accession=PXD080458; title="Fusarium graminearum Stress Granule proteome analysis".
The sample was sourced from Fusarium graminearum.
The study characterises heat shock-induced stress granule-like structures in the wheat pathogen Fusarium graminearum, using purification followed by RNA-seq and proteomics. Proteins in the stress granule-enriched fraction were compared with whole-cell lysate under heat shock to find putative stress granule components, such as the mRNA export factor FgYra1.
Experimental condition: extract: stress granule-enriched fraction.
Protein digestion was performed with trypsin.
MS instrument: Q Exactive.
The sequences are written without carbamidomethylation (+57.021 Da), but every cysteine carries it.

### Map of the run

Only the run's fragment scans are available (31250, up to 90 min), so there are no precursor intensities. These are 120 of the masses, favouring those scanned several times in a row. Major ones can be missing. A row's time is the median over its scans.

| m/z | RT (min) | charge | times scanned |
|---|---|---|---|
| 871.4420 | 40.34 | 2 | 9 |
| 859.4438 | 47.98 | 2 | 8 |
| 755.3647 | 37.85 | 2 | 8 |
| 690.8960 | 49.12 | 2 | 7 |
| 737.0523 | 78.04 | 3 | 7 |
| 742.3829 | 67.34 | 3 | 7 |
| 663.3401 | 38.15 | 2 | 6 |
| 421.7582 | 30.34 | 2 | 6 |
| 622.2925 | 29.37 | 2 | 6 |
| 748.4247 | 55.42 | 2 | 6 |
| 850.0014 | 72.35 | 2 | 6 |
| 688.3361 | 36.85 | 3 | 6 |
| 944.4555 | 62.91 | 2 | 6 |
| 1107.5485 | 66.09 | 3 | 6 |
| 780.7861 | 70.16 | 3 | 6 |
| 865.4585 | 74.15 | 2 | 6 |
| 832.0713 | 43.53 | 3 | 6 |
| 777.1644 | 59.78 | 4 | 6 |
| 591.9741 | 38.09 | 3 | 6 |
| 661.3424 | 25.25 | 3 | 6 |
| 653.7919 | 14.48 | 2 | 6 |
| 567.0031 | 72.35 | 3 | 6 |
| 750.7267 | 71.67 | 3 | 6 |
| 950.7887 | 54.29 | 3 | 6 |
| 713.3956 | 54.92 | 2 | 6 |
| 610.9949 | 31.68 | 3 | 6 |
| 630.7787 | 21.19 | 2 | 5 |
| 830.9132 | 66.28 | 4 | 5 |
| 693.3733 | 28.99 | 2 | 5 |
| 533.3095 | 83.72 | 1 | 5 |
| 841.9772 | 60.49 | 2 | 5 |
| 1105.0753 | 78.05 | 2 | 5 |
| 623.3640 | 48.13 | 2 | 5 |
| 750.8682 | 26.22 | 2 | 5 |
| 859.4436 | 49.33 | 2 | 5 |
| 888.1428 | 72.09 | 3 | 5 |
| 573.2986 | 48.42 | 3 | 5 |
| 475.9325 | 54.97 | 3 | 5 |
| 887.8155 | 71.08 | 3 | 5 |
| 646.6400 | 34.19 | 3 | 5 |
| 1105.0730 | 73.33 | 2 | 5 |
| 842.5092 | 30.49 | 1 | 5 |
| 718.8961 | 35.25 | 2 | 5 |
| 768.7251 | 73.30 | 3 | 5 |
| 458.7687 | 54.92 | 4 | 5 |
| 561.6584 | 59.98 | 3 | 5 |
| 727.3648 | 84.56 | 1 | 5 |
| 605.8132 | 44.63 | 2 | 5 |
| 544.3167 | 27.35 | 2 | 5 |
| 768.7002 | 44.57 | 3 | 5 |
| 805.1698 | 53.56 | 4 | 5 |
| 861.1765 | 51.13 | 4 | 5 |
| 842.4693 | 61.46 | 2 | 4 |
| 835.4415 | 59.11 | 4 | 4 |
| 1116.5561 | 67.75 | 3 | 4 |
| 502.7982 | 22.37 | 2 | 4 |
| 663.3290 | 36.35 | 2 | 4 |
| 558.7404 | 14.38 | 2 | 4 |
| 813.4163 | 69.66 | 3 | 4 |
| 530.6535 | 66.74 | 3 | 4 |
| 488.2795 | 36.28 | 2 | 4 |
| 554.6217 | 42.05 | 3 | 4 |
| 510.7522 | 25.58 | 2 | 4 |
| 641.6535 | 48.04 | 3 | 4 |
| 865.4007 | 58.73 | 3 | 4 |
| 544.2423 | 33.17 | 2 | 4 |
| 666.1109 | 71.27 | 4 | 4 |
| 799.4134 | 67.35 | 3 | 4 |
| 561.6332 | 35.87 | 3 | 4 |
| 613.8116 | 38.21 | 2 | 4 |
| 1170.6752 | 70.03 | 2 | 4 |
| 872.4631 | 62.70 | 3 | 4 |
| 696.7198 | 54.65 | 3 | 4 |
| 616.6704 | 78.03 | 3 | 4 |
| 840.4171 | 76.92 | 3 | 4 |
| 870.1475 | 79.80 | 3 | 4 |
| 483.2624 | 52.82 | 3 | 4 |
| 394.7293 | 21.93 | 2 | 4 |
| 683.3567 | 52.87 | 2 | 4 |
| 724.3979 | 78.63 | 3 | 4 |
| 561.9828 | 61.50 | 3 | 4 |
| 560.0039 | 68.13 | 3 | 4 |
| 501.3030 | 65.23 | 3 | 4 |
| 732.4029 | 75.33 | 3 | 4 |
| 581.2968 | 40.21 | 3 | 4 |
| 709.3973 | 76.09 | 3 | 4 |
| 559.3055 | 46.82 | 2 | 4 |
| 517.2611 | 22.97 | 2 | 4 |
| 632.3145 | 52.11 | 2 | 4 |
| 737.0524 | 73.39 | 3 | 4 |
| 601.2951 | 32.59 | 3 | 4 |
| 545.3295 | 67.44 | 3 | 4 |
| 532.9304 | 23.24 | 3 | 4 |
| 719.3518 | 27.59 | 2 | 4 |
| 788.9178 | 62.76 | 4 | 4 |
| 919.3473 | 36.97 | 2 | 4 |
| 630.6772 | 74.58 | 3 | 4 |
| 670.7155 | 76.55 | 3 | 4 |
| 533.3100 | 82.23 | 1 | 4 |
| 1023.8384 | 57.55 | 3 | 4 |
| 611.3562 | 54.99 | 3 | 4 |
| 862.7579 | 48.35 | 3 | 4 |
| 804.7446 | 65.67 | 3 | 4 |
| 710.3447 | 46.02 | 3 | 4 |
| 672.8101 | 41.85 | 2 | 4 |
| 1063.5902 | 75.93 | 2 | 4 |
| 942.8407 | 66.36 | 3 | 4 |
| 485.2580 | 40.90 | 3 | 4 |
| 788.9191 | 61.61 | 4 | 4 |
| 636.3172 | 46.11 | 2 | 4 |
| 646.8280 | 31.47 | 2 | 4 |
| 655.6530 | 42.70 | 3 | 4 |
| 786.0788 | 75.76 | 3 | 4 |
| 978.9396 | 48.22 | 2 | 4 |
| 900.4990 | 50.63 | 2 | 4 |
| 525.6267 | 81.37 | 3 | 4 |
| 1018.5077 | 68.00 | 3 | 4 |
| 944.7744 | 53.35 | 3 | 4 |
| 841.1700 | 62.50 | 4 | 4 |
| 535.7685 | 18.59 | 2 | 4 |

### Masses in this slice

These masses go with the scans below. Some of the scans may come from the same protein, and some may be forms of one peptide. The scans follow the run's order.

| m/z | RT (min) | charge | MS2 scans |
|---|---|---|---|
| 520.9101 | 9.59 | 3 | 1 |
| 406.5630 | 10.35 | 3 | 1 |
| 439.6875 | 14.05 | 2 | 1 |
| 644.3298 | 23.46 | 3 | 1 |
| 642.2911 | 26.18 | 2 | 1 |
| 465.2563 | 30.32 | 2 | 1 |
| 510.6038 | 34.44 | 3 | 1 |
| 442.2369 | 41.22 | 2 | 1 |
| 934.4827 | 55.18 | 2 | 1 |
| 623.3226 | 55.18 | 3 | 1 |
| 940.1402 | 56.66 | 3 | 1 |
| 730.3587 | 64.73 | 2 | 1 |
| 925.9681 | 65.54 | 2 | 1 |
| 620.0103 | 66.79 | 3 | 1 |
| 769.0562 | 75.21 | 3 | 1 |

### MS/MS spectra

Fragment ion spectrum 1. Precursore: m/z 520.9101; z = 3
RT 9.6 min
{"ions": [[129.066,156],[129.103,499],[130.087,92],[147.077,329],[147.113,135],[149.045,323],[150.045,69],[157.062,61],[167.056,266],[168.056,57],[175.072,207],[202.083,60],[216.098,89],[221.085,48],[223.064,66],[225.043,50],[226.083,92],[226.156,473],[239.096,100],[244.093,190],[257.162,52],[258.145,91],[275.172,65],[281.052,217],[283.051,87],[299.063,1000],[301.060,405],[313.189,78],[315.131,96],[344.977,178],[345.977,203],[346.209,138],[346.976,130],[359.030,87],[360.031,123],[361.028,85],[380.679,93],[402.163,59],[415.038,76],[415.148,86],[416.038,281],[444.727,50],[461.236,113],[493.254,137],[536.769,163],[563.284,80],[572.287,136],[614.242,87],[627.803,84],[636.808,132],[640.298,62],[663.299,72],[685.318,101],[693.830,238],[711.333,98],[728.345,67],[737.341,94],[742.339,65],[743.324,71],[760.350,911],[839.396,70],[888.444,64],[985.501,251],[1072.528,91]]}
Peptide: SSNEASPKPSDDAQK [0.99]
Protein: non-specific serine/threonine protein kinase (MDCFG202_LOCUS4092, A0A9N8NIH7, Gibberella zeae)
Fragment annotation: y1-18 at 129.103, y1-17 at 130.087, a2 at 147.077, y1 at 147.113, b2-18 at 157.062, b2 at 175.072, internal SN at 202.083, internal NE-28 at 216.098, internal NE-18 at 226.083, internal PK at 226.156, internal NE at 244.093, y2-18 at 257.162, y2-17 at 258.145, y2 at 275.172, internal SPK at 313.189, internal NEA at 315.131, y3 at 346.209, y7^2 at 380.679, internal SNEA at 402.163, internal PSDD at 415.148, y8^2 at 444.727, y4 at 461.236, y9^2 at 493.254, y10^2 at 536.769, y11-18^2 at 563.284, y11^2 at 572.287, internal PSDDAQ at 614.242, y12-18^2 at 627.803, y12^2 at 636.808, internal PKPSDD at 640.298, y6 at 663.299, y13-17^2 at 685.318, y13^2 at 693.830, y14-18^2 at 728.345, y14^2 at 737.341, y7-18 at 742.339, y7-17 at 743.324, y7 at 760.350, y8 at 888.444, y9 at 985.501, y10 at 1072.528

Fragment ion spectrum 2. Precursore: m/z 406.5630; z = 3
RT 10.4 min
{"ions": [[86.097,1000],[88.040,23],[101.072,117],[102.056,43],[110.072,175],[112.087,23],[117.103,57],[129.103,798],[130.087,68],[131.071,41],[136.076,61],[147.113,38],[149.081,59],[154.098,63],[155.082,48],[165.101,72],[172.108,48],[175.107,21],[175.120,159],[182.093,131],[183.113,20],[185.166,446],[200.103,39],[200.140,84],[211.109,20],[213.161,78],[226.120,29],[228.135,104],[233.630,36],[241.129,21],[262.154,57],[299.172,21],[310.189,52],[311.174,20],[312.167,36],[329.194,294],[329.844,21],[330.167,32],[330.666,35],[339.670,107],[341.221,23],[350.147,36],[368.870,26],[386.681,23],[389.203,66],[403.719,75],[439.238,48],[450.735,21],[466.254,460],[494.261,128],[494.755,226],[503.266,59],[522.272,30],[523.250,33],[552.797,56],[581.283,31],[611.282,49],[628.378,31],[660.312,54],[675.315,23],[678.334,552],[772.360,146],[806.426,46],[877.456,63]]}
Peptide: IVQAKPDHPGR [0.99]
Protein: non-specific serine/threonine protein kinase (MDCFG202_LOCUS4092, A0A9N8NIH7, Gibberella zeae)
Fragment annotation: immonium L/I at 86.097, immonium D at 88.040, immonium Q at 101.072, immonium H at 110.072, immonium R-17 at 112.087, internal PG at 155.082, y3^2 at 165.101, internal QA-28 at 172.108, y1 at 175.120, a2 at 185.166, internal QA at 200.103, internal AK at 200.140, b2 at 213.161, internal VQ at 228.135, y4^2 at 233.630, internal VQA at 299.172, y3-17 at 312.167, y3 at 329.194, y6-18^2 at 330.666, y6^2 at 339.670, b3 at 341.221, internal PDH at 350.147, y10^3 at 368.870, y7^2 at 403.719, y8^2 at 439.238, y4 at 466.254, y9-18^2 at 494.261, y9-17^2 at 494.755, y9^2 at 503.266, y10^2 at 552.797, y5 at 581.283, y6 at 678.334, y7 at 806.426

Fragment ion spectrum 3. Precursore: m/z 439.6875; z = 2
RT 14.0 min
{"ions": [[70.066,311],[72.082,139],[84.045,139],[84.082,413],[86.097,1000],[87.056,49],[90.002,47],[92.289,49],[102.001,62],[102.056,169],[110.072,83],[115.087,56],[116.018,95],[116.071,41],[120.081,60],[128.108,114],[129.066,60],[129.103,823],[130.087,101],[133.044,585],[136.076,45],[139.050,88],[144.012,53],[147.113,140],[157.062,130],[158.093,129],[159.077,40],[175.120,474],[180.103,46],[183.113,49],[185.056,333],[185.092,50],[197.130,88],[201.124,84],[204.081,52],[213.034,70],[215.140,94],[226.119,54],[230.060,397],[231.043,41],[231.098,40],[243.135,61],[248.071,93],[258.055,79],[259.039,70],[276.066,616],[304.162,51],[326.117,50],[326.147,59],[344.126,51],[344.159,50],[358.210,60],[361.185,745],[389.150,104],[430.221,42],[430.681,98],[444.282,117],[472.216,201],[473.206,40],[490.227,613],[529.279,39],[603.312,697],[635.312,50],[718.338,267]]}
Peptide: CDLEGER [0.99]
Protein: Ras-like protein (FUG_LOCUS350215, A0A2H3FRR1, Gibberella zeae)
Fragment annotation: immonium E-18 at 84.045, immonium L/I at 86.097, immonium E at 102.056, a1 at 133.044, y1-17 at 158.093, y1 at 175.120, internal LE-28 at 215.140, internal LE at 243.135, a2 at 248.071, b2-18 at 258.055, b2 at 276.066, y2 at 304.162, y3-17 at 344.159, y3 at 361.185, b3 at 389.150, precursor-18^2 at 430.681, y4-18 at 472.216, y4-17 at 473.206, y4 at 490.227, y5 at 603.312, y6 at 718.338

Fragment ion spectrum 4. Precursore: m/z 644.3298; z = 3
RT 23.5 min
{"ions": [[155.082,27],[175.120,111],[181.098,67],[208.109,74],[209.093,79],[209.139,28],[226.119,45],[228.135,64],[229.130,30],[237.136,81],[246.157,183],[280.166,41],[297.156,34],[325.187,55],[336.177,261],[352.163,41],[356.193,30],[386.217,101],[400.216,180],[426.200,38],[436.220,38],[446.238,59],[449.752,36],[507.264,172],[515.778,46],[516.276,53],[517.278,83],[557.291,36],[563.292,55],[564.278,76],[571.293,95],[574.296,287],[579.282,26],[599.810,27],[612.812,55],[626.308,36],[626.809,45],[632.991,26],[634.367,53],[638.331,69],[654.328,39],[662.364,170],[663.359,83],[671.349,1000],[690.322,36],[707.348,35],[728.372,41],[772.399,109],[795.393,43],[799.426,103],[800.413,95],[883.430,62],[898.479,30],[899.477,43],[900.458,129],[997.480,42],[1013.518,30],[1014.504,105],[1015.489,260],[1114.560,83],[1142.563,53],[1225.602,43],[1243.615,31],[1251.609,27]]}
Peptide: QPVQQVHVDQTPGAAEAR [0.99]
Protein: 7alpha-cephem-methoxylase P8 chain (FUG_LOCUS145324, A0A4E9DRN5, Gibberella zeae)
Fragment annotation: internal PG at 155.082, y1 at 175.120, b2-18 at 208.109, b2-17 at 209.093, internal VH-28 at 209.139, b2 at 226.119, internal VQ at 228.135, y2-17 at 229.130, internal VH at 237.136, y2 at 246.157, internal PGAA at 297.156, b3 at 325.187, y7^2 at 336.177, internal HVD at 352.163, internal VQQ at 356.193, b7-18^2 at 400.216, internal PGAAE at 426.200, b4-17 at 436.220, y4 at 446.238, b8-18^2 at 449.752, b9-18^2 at 507.264, b9^2 at 516.276, y5 at 517.278, b5-18 at 563.292, b5-17 at 564.278, b10-18^2 at 571.293, y6 at 574.296, y12^2 at 626.308, y12^2 iso1 at 626.809, precursor-18^3 at 638.331, y7-17 at 654.328, b6-18 at 662.364, y7 at 671.349, y8 at 772.399, y15-17^2 at 795.393, b7-18 at 799.426, b7-17 at 800.413, y9-17 at 883.430, b8-17 at 899.477, y9 at 900.458, y10-18 at 997.480, b9-18 at 1013.518, b9-17 at 1014.504, y10 at 1015.489, y11 at 1114.560, b10-17 at 1142.563, b11-17 at 1243.615, y12 at 1251.609

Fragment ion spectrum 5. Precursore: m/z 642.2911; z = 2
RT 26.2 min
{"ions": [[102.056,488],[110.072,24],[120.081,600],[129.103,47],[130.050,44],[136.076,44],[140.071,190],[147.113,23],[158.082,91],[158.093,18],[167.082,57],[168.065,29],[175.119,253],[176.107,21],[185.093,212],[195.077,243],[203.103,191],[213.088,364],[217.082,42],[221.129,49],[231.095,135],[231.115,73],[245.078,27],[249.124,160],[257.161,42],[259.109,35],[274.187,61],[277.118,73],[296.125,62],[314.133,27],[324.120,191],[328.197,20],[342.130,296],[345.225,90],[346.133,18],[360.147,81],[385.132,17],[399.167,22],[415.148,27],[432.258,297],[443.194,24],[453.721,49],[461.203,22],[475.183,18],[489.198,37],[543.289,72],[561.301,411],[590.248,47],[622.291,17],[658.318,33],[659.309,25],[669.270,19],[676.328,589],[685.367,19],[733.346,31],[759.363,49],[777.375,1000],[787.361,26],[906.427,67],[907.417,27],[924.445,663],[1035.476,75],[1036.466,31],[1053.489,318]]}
Peptide: ETEFTDESAVR [0.99]
Protein: 7alpha-cephem-methoxylase P8 chain (FUG_LOCUS145324, A0A4E9DRN5, Gibberella zeae)
Fragment annotation: a1 at 102.056, immonium F at 120.081, y1-17 at 158.093, y1 at 175.119, a2 at 203.103, b2-18 at 213.088, internal TD at 217.082, internal FT-28 at 221.129, internal FT-18 at 231.115, internal DE at 245.078, internal FT at 249.124, y2-17 at 257.161, internal EF-18 at 259.109, y2 at 274.187, internal EF at 277.118, y3-17 at 328.197, b3-18 at 342.130, y3 at 345.225, y4 at 432.258, y8-18^2 at 453.721, b4-18 at 489.198, y5-18 at 543.289, y5 at 561.301, b5-18 at 590.248, y6-18 at 658.318, y6 at 676.328, y7-18 at 759.363, y7 at 777.375, y8-18 at 906.427, y8-17 at 907.417, y8 at 924.445, y9-18 at 1035.476, y9-17 at 1036.466, y9 at 1053.489

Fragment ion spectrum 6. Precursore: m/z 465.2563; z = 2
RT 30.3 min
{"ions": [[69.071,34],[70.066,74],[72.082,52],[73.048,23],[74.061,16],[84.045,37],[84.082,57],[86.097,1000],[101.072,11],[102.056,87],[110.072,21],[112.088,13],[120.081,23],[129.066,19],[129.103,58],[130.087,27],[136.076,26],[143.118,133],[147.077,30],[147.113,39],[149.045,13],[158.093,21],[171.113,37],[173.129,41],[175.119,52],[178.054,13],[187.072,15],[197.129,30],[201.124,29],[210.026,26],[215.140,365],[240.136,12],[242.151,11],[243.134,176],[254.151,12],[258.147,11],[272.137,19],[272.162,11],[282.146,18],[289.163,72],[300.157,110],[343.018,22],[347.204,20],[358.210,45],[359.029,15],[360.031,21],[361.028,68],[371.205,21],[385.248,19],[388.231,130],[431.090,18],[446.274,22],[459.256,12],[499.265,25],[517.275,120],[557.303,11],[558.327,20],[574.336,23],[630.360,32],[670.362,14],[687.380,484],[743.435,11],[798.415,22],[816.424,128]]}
Peptide: IEGLEVGGR [0.99]
Protein: non-specific serine/threonine protein kinase (MDCFG202_LOCUS4092, A0A9N8NIH7, Gibberella zeae)
Fragment annotation: immonium V at 72.082, immonium E-18 at 84.045, immonium L/I at 86.097, immonium E at 102.056, immonium R-17 at 112.088, internal GL-28 at 143.118, y1-17 at 158.093, internal GL at 171.113, y1 at 175.119, internal EG at 187.072, a2 at 215.140, b2 at 243.134, y3-17 at 272.137, a3 at 272.162, b3-18 at 282.146, y3 at 289.163, b3 at 300.157, y4-17 at 371.205, y4 at 388.231, y5-18 at 499.265, y5 at 517.275, y6 at 630.360, y7 at 687.380, y8-18 at 798.415, y8 at 816.424

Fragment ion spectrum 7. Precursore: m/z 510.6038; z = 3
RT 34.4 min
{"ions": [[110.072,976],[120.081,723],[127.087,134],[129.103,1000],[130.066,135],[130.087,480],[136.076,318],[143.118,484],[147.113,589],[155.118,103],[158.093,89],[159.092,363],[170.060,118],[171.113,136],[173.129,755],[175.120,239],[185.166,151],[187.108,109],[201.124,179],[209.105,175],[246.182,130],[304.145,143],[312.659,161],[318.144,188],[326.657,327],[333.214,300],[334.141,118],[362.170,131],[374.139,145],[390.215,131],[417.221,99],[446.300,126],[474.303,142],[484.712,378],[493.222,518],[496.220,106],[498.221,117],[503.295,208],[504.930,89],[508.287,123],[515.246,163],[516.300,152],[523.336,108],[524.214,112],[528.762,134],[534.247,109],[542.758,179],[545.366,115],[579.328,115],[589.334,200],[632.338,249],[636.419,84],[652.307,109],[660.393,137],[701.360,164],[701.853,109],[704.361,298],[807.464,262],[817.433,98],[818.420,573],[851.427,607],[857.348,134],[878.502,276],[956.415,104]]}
Peptide: KAEDAHAFDVISVK [0.99]
Protein: non-specific serine/threonine protein kinase (MDCFG202_LOCUS4092, A0A9N8NIH7, Gibberella zeae)
Fragment annotation: immonium H at 110.072, immonium F at 120.081, y1-18 at 129.103, y1-17 at 130.087, y1 at 147.113, internal IS-28 at 173.129, internal SV at 187.108, internal IS at 201.124, internal AH at 209.105, y2 at 246.182, b6-17^2 at 318.144, b6^2 at 326.657, y3 at 333.214, internal AFD at 334.141, internal FDV at 362.170, y4 at 446.300, b9-17^2 at 484.712, b9^2 at 493.222, b5-17 at 498.221, precursor-17^3 at 504.930, y9^2 at 508.287, b5 at 515.246, b10-17^2 at 534.247, b10^2 at 542.758, y5 at 545.366, b6 at 652.307, y6 at 660.393, y13^2 at 701.360, y7 at 807.464, y8 at 878.502

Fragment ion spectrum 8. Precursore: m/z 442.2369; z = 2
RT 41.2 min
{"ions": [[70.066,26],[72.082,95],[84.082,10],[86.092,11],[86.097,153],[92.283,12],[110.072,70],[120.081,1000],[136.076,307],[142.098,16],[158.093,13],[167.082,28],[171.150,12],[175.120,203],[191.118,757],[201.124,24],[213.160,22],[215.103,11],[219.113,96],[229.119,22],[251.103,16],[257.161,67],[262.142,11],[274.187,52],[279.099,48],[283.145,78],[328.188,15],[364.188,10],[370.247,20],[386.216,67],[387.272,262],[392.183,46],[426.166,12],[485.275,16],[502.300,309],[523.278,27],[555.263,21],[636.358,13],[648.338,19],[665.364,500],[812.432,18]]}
Peptide: AFYDIVR [0.99]
Protein: Ras-like protein (FUG_LOCUS350215, A0A2H3FRR1, Gibberella zeae)
Fragment annotation: immonium V at 72.082, immonium L/I at 86.097, immonium F at 120.081, immonium Y at 136.076, y1-17 at 158.093, y1 at 175.120, a2 at 191.118, internal DI-28 at 201.124, internal IV at 213.160, b2 at 219.113, internal DI at 229.119, internal YD-28 at 251.103, y2-17 at 257.161, y2 at 274.187, internal YD at 279.099, internal DIV at 328.188, y3-17 at 370.247, y3 at 387.272, internal YDI at 392.183, internal FYD at 426.166, y4-17 at 485.275, y4 at 502.300, y5-17 at 648.338, y5 at 665.364, y6 at 812.432

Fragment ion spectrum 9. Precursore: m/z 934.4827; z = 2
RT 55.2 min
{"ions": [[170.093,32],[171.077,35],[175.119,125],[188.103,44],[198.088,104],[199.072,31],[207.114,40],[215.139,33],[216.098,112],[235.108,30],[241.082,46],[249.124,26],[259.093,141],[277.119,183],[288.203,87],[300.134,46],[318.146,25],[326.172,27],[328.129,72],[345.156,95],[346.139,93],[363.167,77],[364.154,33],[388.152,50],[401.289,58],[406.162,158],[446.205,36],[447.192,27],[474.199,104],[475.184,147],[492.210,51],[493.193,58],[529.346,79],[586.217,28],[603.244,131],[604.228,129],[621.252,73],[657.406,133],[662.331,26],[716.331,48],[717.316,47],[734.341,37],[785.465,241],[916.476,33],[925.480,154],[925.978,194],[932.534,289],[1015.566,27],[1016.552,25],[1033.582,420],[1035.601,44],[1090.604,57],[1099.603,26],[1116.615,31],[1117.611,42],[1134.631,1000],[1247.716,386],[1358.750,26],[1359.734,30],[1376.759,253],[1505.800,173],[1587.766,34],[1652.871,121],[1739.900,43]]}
Peptide: QSFEEITTFQQQILR [0.99]
Protein: Ras-like protein (FUG_LOCUS350215, A0A2H3FRR1, Gibberella zeae)
Fragment annotation: y1 at 175.119, a2 at 188.103, b2-18 at 198.088, b2-17 at 199.072, internal SF-28 at 207.114, internal IT at 215.139, b2 at 216.098, internal SF at 235.108, internal EE-18 at 241.082, internal TF at 249.124, internal EE at 259.093, internal FE at 277.119, y2 at 288.203, b3-18 at 345.156, b3-17 at 346.139, b3 at 363.167, internal SFE at 364.154, internal FEE-18 at 388.152, y3 at 401.289, internal FEE at 406.162, b4-18 at 474.199, b4-17 at 475.184, b4 at 492.210, internal SFEE at 493.193, y4 at 529.346, b5-18 at 603.244, b5-17 at 604.228, b5 at 621.252, y5 at 657.406, b6-18 at 716.331, b6-17 at 717.316, b6 at 734.341, y6 at 785.465, precursor-18^2 at 925.480, precursor-17^2 at 925.978, y7 at 932.534, y8-18 at 1015.566, y8-17 at 1016.552, y8 at 1033.582, y9-18 at 1116.615, y9-17 at 1117.611, y9 at 1134.631, y10 at 1247.716, y11-18 at 1358.750, y11-17 at 1359.734, y11 at 1376.759, y12 at 1505.800, y13 at 1652.871, y14 at 1739.900

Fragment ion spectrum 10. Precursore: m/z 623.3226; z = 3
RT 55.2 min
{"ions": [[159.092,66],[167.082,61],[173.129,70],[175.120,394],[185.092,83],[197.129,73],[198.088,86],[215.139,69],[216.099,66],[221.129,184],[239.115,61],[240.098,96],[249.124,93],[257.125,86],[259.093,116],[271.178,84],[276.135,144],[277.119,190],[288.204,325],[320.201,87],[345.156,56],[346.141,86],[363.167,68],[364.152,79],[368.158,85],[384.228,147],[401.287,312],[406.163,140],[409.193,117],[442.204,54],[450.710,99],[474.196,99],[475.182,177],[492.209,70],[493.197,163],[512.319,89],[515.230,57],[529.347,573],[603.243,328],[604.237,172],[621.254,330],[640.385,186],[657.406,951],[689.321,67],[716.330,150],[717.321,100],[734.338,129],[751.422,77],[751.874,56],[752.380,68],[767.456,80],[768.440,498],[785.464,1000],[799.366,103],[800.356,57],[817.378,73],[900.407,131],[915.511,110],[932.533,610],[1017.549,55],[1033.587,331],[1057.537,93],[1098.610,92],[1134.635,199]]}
Same neutral mass as scan 9, in a different charge state and at about the same time. The peaks in common include scan 9's y2, y3, y4, y5, y6, y7, y8 and y9.
Peptide: QSFEEITTFQQQILR [0.99]
Protein: Ras-like protein (FUG_LOCUS350215, A0A2H3FRR1, Gibberella zeae)
Fragment annotation: y1 at 175.120, internal IT-18 at 197.129, b2-18 at 198.088, internal IT at 215.139, b2 at 216.099, internal TF-28 at 221.129, internal TF at 249.124, internal QQ at 257.125, internal EE at 259.093, y2-17 at 271.178, internal FQ at 276.135, internal FE at 277.119, y2 at 288.204, b3-18 at 345.156, b3-17 at 346.141, b3 at 363.167, internal SFE at 364.152, y3 at 401.287, internal FEE at 406.163, b4-18 at 474.196, b4-17 at 475.182, b4 at 492.209, internal SFEE at 493.197, y4-17 at 512.319, y4 at 529.347, b5-18 at 603.243, b5 at 621.254, y5-17 at 640.385, y5 at 657.406, b6-18 at 716.330, b6 at 734.338, y6-17 at 768.440, y6 at 785.464, b7-18 at 817.378, y7-17 at 915.511, y7 at 932.533, y8 at 1033.587, y9 at 1134.635

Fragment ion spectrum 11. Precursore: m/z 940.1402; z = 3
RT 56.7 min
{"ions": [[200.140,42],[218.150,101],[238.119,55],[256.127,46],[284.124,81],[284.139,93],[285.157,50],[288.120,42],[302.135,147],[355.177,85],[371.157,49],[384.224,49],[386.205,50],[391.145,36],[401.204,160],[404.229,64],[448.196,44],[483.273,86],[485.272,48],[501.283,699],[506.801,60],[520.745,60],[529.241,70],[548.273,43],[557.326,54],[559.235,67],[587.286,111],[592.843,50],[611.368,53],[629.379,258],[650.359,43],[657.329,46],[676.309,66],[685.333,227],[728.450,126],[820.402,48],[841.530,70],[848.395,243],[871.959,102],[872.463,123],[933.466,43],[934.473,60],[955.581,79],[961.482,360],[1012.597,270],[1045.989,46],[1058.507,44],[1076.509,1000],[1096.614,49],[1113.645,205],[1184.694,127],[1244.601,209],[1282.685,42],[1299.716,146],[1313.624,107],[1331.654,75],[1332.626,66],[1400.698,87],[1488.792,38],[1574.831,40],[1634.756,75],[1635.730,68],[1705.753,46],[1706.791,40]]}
Peptide: [Acetyl]-TTGVFHYIDPASSTDATGNLVKPWAK [0.99]
Protein: 7alpha-cephem-methoxylase P8 chain (FUG_LOCUS145324, A0A4E9DRN5, Gibberella zeae)
Fragment annotation: y2-18 at 200.140, y2 at 218.150, b3-18 at 284.124, internal PW at 284.139, internal GNL at 285.157, internal TDA at 288.120, b3 at 302.135, internal PWA at 355.177, internal DPAS at 371.157, internal GNLV at 384.224, internal TGNL at 386.205, internal SSTD at 391.145, b4 at 401.204, y3 at 404.229, internal FHY at 448.196, y4-18 at 483.273, y4 at 501.283, y9^2 at 506.801, internal HYID at 529.241, b5 at 548.273, y10^2 at 557.326, internal PASSTD at 559.235, b10^2 at 587.286, y11^2 at 592.843, y5 at 629.379, y12^2 at 650.359, b6 at 685.333, y6 at 728.450, a7 at 820.402, y7 at 841.530, b7 at 848.395, y17^2 at 871.959, y17^2 iso1 at 872.463, precursor-17^3 at 934.473, y8 at 955.581, b8 at 961.482, y9 at 1012.597, b20^2 at 1045.989, b9-18 at 1058.507, b9 at 1076.509, y10-17 at 1096.614, y10 at 1113.645, y11 at 1184.694, b11 at 1244.601, y12-17 at 1282.685, y12 at 1299.716, b12-18 at 1313.624, y15 at 1574.831, b15 at 1634.756

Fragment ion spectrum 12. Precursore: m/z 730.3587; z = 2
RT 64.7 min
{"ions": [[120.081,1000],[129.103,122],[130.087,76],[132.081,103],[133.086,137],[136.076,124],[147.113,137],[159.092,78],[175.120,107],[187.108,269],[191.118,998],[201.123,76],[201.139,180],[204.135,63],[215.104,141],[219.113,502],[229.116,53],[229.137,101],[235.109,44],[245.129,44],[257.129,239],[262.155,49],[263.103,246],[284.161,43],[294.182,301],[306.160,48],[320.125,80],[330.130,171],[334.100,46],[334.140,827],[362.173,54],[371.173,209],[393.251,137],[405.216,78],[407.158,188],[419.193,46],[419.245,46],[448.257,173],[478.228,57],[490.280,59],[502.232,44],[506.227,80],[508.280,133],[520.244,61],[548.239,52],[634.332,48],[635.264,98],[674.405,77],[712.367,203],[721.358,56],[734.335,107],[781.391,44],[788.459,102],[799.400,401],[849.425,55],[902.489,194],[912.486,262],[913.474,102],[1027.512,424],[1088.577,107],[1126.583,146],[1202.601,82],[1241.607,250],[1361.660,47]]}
Peptide: AFDVDLSGFDVFK [0.99]
Protein: 7alpha-cephem-methoxylase P8 chain (FUG_LOCUS145324, A0A4E9DRN5, Gibberella zeae)
Fragment annotation: immonium F at 120.081, y1-18 at 129.103, y1-17 at 130.087, y1 at 147.113, internal DV-28 at 187.108, a2 at 191.118, internal LS at 201.123, internal DV at 215.104, b2 at 219.113, internal FD-28 at 235.109, internal FD at 263.103, y2 at 294.182, internal GFD at 320.125, internal DVD at 330.130, b3 at 334.140, internal FDV at 362.173, y3 at 393.251, internal LSGF at 405.216, internal SGFD at 407.158, internal GFDV at 419.193, y4 at 508.280, a5 at 520.244, b5 at 548.239, y6 at 712.367, precursor-18^2 at 721.358, y7-18 at 781.391, y7 at 799.400, y8 at 912.486, y9 at 1027.512, y10 at 1126.583, y11 at 1241.607

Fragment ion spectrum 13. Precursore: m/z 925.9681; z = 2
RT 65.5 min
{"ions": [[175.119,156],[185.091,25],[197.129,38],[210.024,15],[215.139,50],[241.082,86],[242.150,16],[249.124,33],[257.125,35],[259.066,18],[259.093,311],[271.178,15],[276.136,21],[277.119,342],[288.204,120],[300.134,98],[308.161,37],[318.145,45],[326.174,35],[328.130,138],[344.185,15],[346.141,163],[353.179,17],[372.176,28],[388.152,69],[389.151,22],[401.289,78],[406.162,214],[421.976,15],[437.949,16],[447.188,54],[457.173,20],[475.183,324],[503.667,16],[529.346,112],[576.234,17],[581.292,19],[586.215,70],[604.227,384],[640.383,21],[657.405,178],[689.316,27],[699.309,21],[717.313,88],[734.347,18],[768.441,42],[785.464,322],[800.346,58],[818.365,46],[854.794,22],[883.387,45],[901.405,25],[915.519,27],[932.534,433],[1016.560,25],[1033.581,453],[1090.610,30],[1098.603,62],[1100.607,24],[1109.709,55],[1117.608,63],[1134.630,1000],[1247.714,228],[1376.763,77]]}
Relative to scan 10, this peptide measures about 17.02 Da lighter. Recurring here: that scan's y2, y3, y4, y5, y6, y7, y8 and y9. Moved by the same mass: scan 10's b3 to 346.141, b4 to 475.183, b5 to 604.227, b6 to 717.313.
Peptide: [Gln->pyro-Glu]-QSFEEITTFQQQILR [0.99]
Protein: Ras-like protein (FUG_LOCUS350215, A0A2H3FRR1, Gibberella zeae)
Fragment annotation: y1 at 175.119, internal IT-18 at 197.129, internal IT at 215.139, internal EE-18 at 241.082, internal QI at 242.150, internal TF at 249.124, internal QQ at 257.125, internal EE at 259.093, y2-17 at 271.178, internal FQ at 276.136, internal FE at 277.119, y2 at 288.204, a3 at 318.145, internal EIT-18 at 326.174, b3-18 at 328.130, internal EIT at 344.185, b3 at 346.141, internal EEI at 372.176, internal FEE-18 at 388.152, y3 at 401.289, internal FEE at 406.162, a4 at 447.188, b4-18 at 457.173, b4 at 475.183, y4 at 529.346, a5 at 576.234, b5-18 at 586.215, b5 at 604.227, y5-17 at 640.383, y5 at 657.405, a6 at 689.316, b6 at 717.313, y6-17 at 768.441, y6 at 785.464, b7-18 at 800.346, b7 at 818.365, b8-18 at 901.405, y7 at 932.534, y8-17 at 1016.560, y8 at 1033.581, y9-17 at 1117.608, y9 at 1134.630, y10 at 1247.714, y11 at 1376.763

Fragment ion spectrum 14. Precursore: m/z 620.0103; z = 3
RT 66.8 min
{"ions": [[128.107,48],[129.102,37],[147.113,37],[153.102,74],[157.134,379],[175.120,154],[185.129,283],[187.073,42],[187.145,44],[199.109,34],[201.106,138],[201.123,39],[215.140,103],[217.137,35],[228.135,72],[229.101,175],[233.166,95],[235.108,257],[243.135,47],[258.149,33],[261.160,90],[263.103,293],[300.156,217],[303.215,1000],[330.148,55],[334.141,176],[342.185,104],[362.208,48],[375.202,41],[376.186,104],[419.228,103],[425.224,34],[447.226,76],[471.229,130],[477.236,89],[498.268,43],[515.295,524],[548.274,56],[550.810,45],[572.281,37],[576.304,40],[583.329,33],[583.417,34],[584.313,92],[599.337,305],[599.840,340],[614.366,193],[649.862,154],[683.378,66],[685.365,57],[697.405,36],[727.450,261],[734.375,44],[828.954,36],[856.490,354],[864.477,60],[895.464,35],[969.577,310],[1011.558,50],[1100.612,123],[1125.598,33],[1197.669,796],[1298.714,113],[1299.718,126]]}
Peptide: IADFLTPMLELVPDKR [0.99]
Protein: non-specific serine/threonine protein kinase (MDCFG202_LOCUS4092, A0A9N8NIH7, Gibberella zeae)
Fragment annotation: a2 at 157.134, y1 at 175.120, b2 at 185.129, internal AD at 187.073, internal LT-28 at 187.145, internal TP at 199.109, internal PM-28 at 201.106, internal LT at 215.140, internal PM at 229.101, internal FL-28 at 233.166, internal DF-28 at 235.108, internal LE at 243.135, y4^2 at 258.149, internal FL at 261.160, internal DF at 263.103, b3 at 300.156, y2 at 303.215, internal TPM at 330.148, internal ADF at 334.141, internal PML at 342.185, internal FLT at 362.208, internal DFL at 376.186, a4 at 419.228, b4 at 447.226, internal PMLE at 471.229, internal DFLT at 477.236, y4-17 at 498.268, y4 at 515.295, y9^2 at 550.810, internal PMLEL at 584.313, y10^2 at 599.337, y10^2 iso1 at 599.840, y5 at 614.366, y11^2 at 649.862, internal PMLELV at 683.378, y12-18^2 at 697.405, y6 at 727.450, y7 at 856.490, y8 at 969.577, y9 at 1100.612, y10 at 1197.669, y11 at 1298.714, y11 iso1 at 1299.718

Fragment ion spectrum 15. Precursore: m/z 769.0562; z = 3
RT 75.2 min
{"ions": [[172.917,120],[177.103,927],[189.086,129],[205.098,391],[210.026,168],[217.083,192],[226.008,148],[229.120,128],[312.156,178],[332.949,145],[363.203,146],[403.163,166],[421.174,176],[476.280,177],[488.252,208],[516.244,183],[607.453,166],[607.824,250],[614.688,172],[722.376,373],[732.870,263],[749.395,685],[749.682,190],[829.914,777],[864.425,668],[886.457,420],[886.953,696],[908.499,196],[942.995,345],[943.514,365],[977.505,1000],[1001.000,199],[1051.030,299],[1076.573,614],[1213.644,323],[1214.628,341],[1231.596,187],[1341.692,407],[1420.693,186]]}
Peptide: no confident match

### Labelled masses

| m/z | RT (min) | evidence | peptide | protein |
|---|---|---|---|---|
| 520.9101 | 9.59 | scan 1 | SSNEASPKPSDDAQK | non-specific serine/threonine protein kinase (A0A9N8NIH7) |
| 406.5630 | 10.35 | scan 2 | IVQAKPDHPGR | non-specific serine/threonine protein kinase (A0A9N8NIH7) |
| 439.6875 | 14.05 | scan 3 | CDLEGER | Ras-like protein (A0A2H3FRR1) |
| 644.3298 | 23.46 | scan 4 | QPVQQVHVDQTPGAAEAR | 7alpha-cephem-methoxylase P8 chain (A0A4E9DRN5) |
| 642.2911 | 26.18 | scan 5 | ETEFTDESAVR | 7alpha-cephem-methoxylase P8 chain (A0A4E9DRN5) |
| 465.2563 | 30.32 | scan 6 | IEGLEVGGR | non-specific serine/threonine protein kinase (A0A9N8NIH7) |
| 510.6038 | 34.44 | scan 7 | KAEDAHAFDVISVK | non-specific serine/threonine protein kinase (A0A9N8NIH7) |
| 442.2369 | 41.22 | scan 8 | AFYDIVR | Ras-like protein (A0A2H3FRR1) |
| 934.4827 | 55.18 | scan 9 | QSFEEITTFQQQILR | Ras-like protein (A0A2H3FRR1) |
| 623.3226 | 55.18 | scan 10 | QSFEEITTFQQQILR | Ras-like protein (A0A2H3FRR1) |
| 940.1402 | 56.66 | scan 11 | [Acetyl]-TTGVFHYIDPASSTDATGNLVKPWAK | 7alpha-cephem-methoxylase P8 chain (A0A4E9DRN5) |
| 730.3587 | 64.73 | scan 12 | AFDVDLSGFDVFK | 7alpha-cephem-methoxylase P8 chain (A0A4E9DRN5) |
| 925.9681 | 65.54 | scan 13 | [Gln->pyro-Glu]-QSFEEITTFQQQILR | Ras-like protein (A0A2H3FRR1) |
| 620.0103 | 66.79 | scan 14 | IADFLTPMLELVPDKR | non-specific serine/threonine protein kinase (A0A9N8NIH7) |
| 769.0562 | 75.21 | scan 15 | not assigned | - |

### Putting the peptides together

- Scans 1, 2, 6, 7 and 14: 5 peptides of non-specific serine/threonine protein kinase (MDCFG202_LOCUS4092, A0A9N8NIH7, Gibberella zeae). These scans cover residues 327-337, 489-503, 536-549, 681-696 and 719-727 of its 741 residues.
- Scans 3, 8, 9, 10 and 13: 3 peptides of Ras-like protein (FUG_LOCUS350215, A0A2H3FRR1, Gibberella zeae). These scans cover residues 95-109, 125-131 and 163-169 of its 216 residues.
- Scans 4, 5, 11 and 12: 4 peptides of 7alpha-cephem-methoxylase P8 chain (FUG_LOCUS145324, A0A4E9DRN5, Gibberella zeae). These scans cover residues 2-27, 55-67, 72-82 and 120-137 of its 301 residues.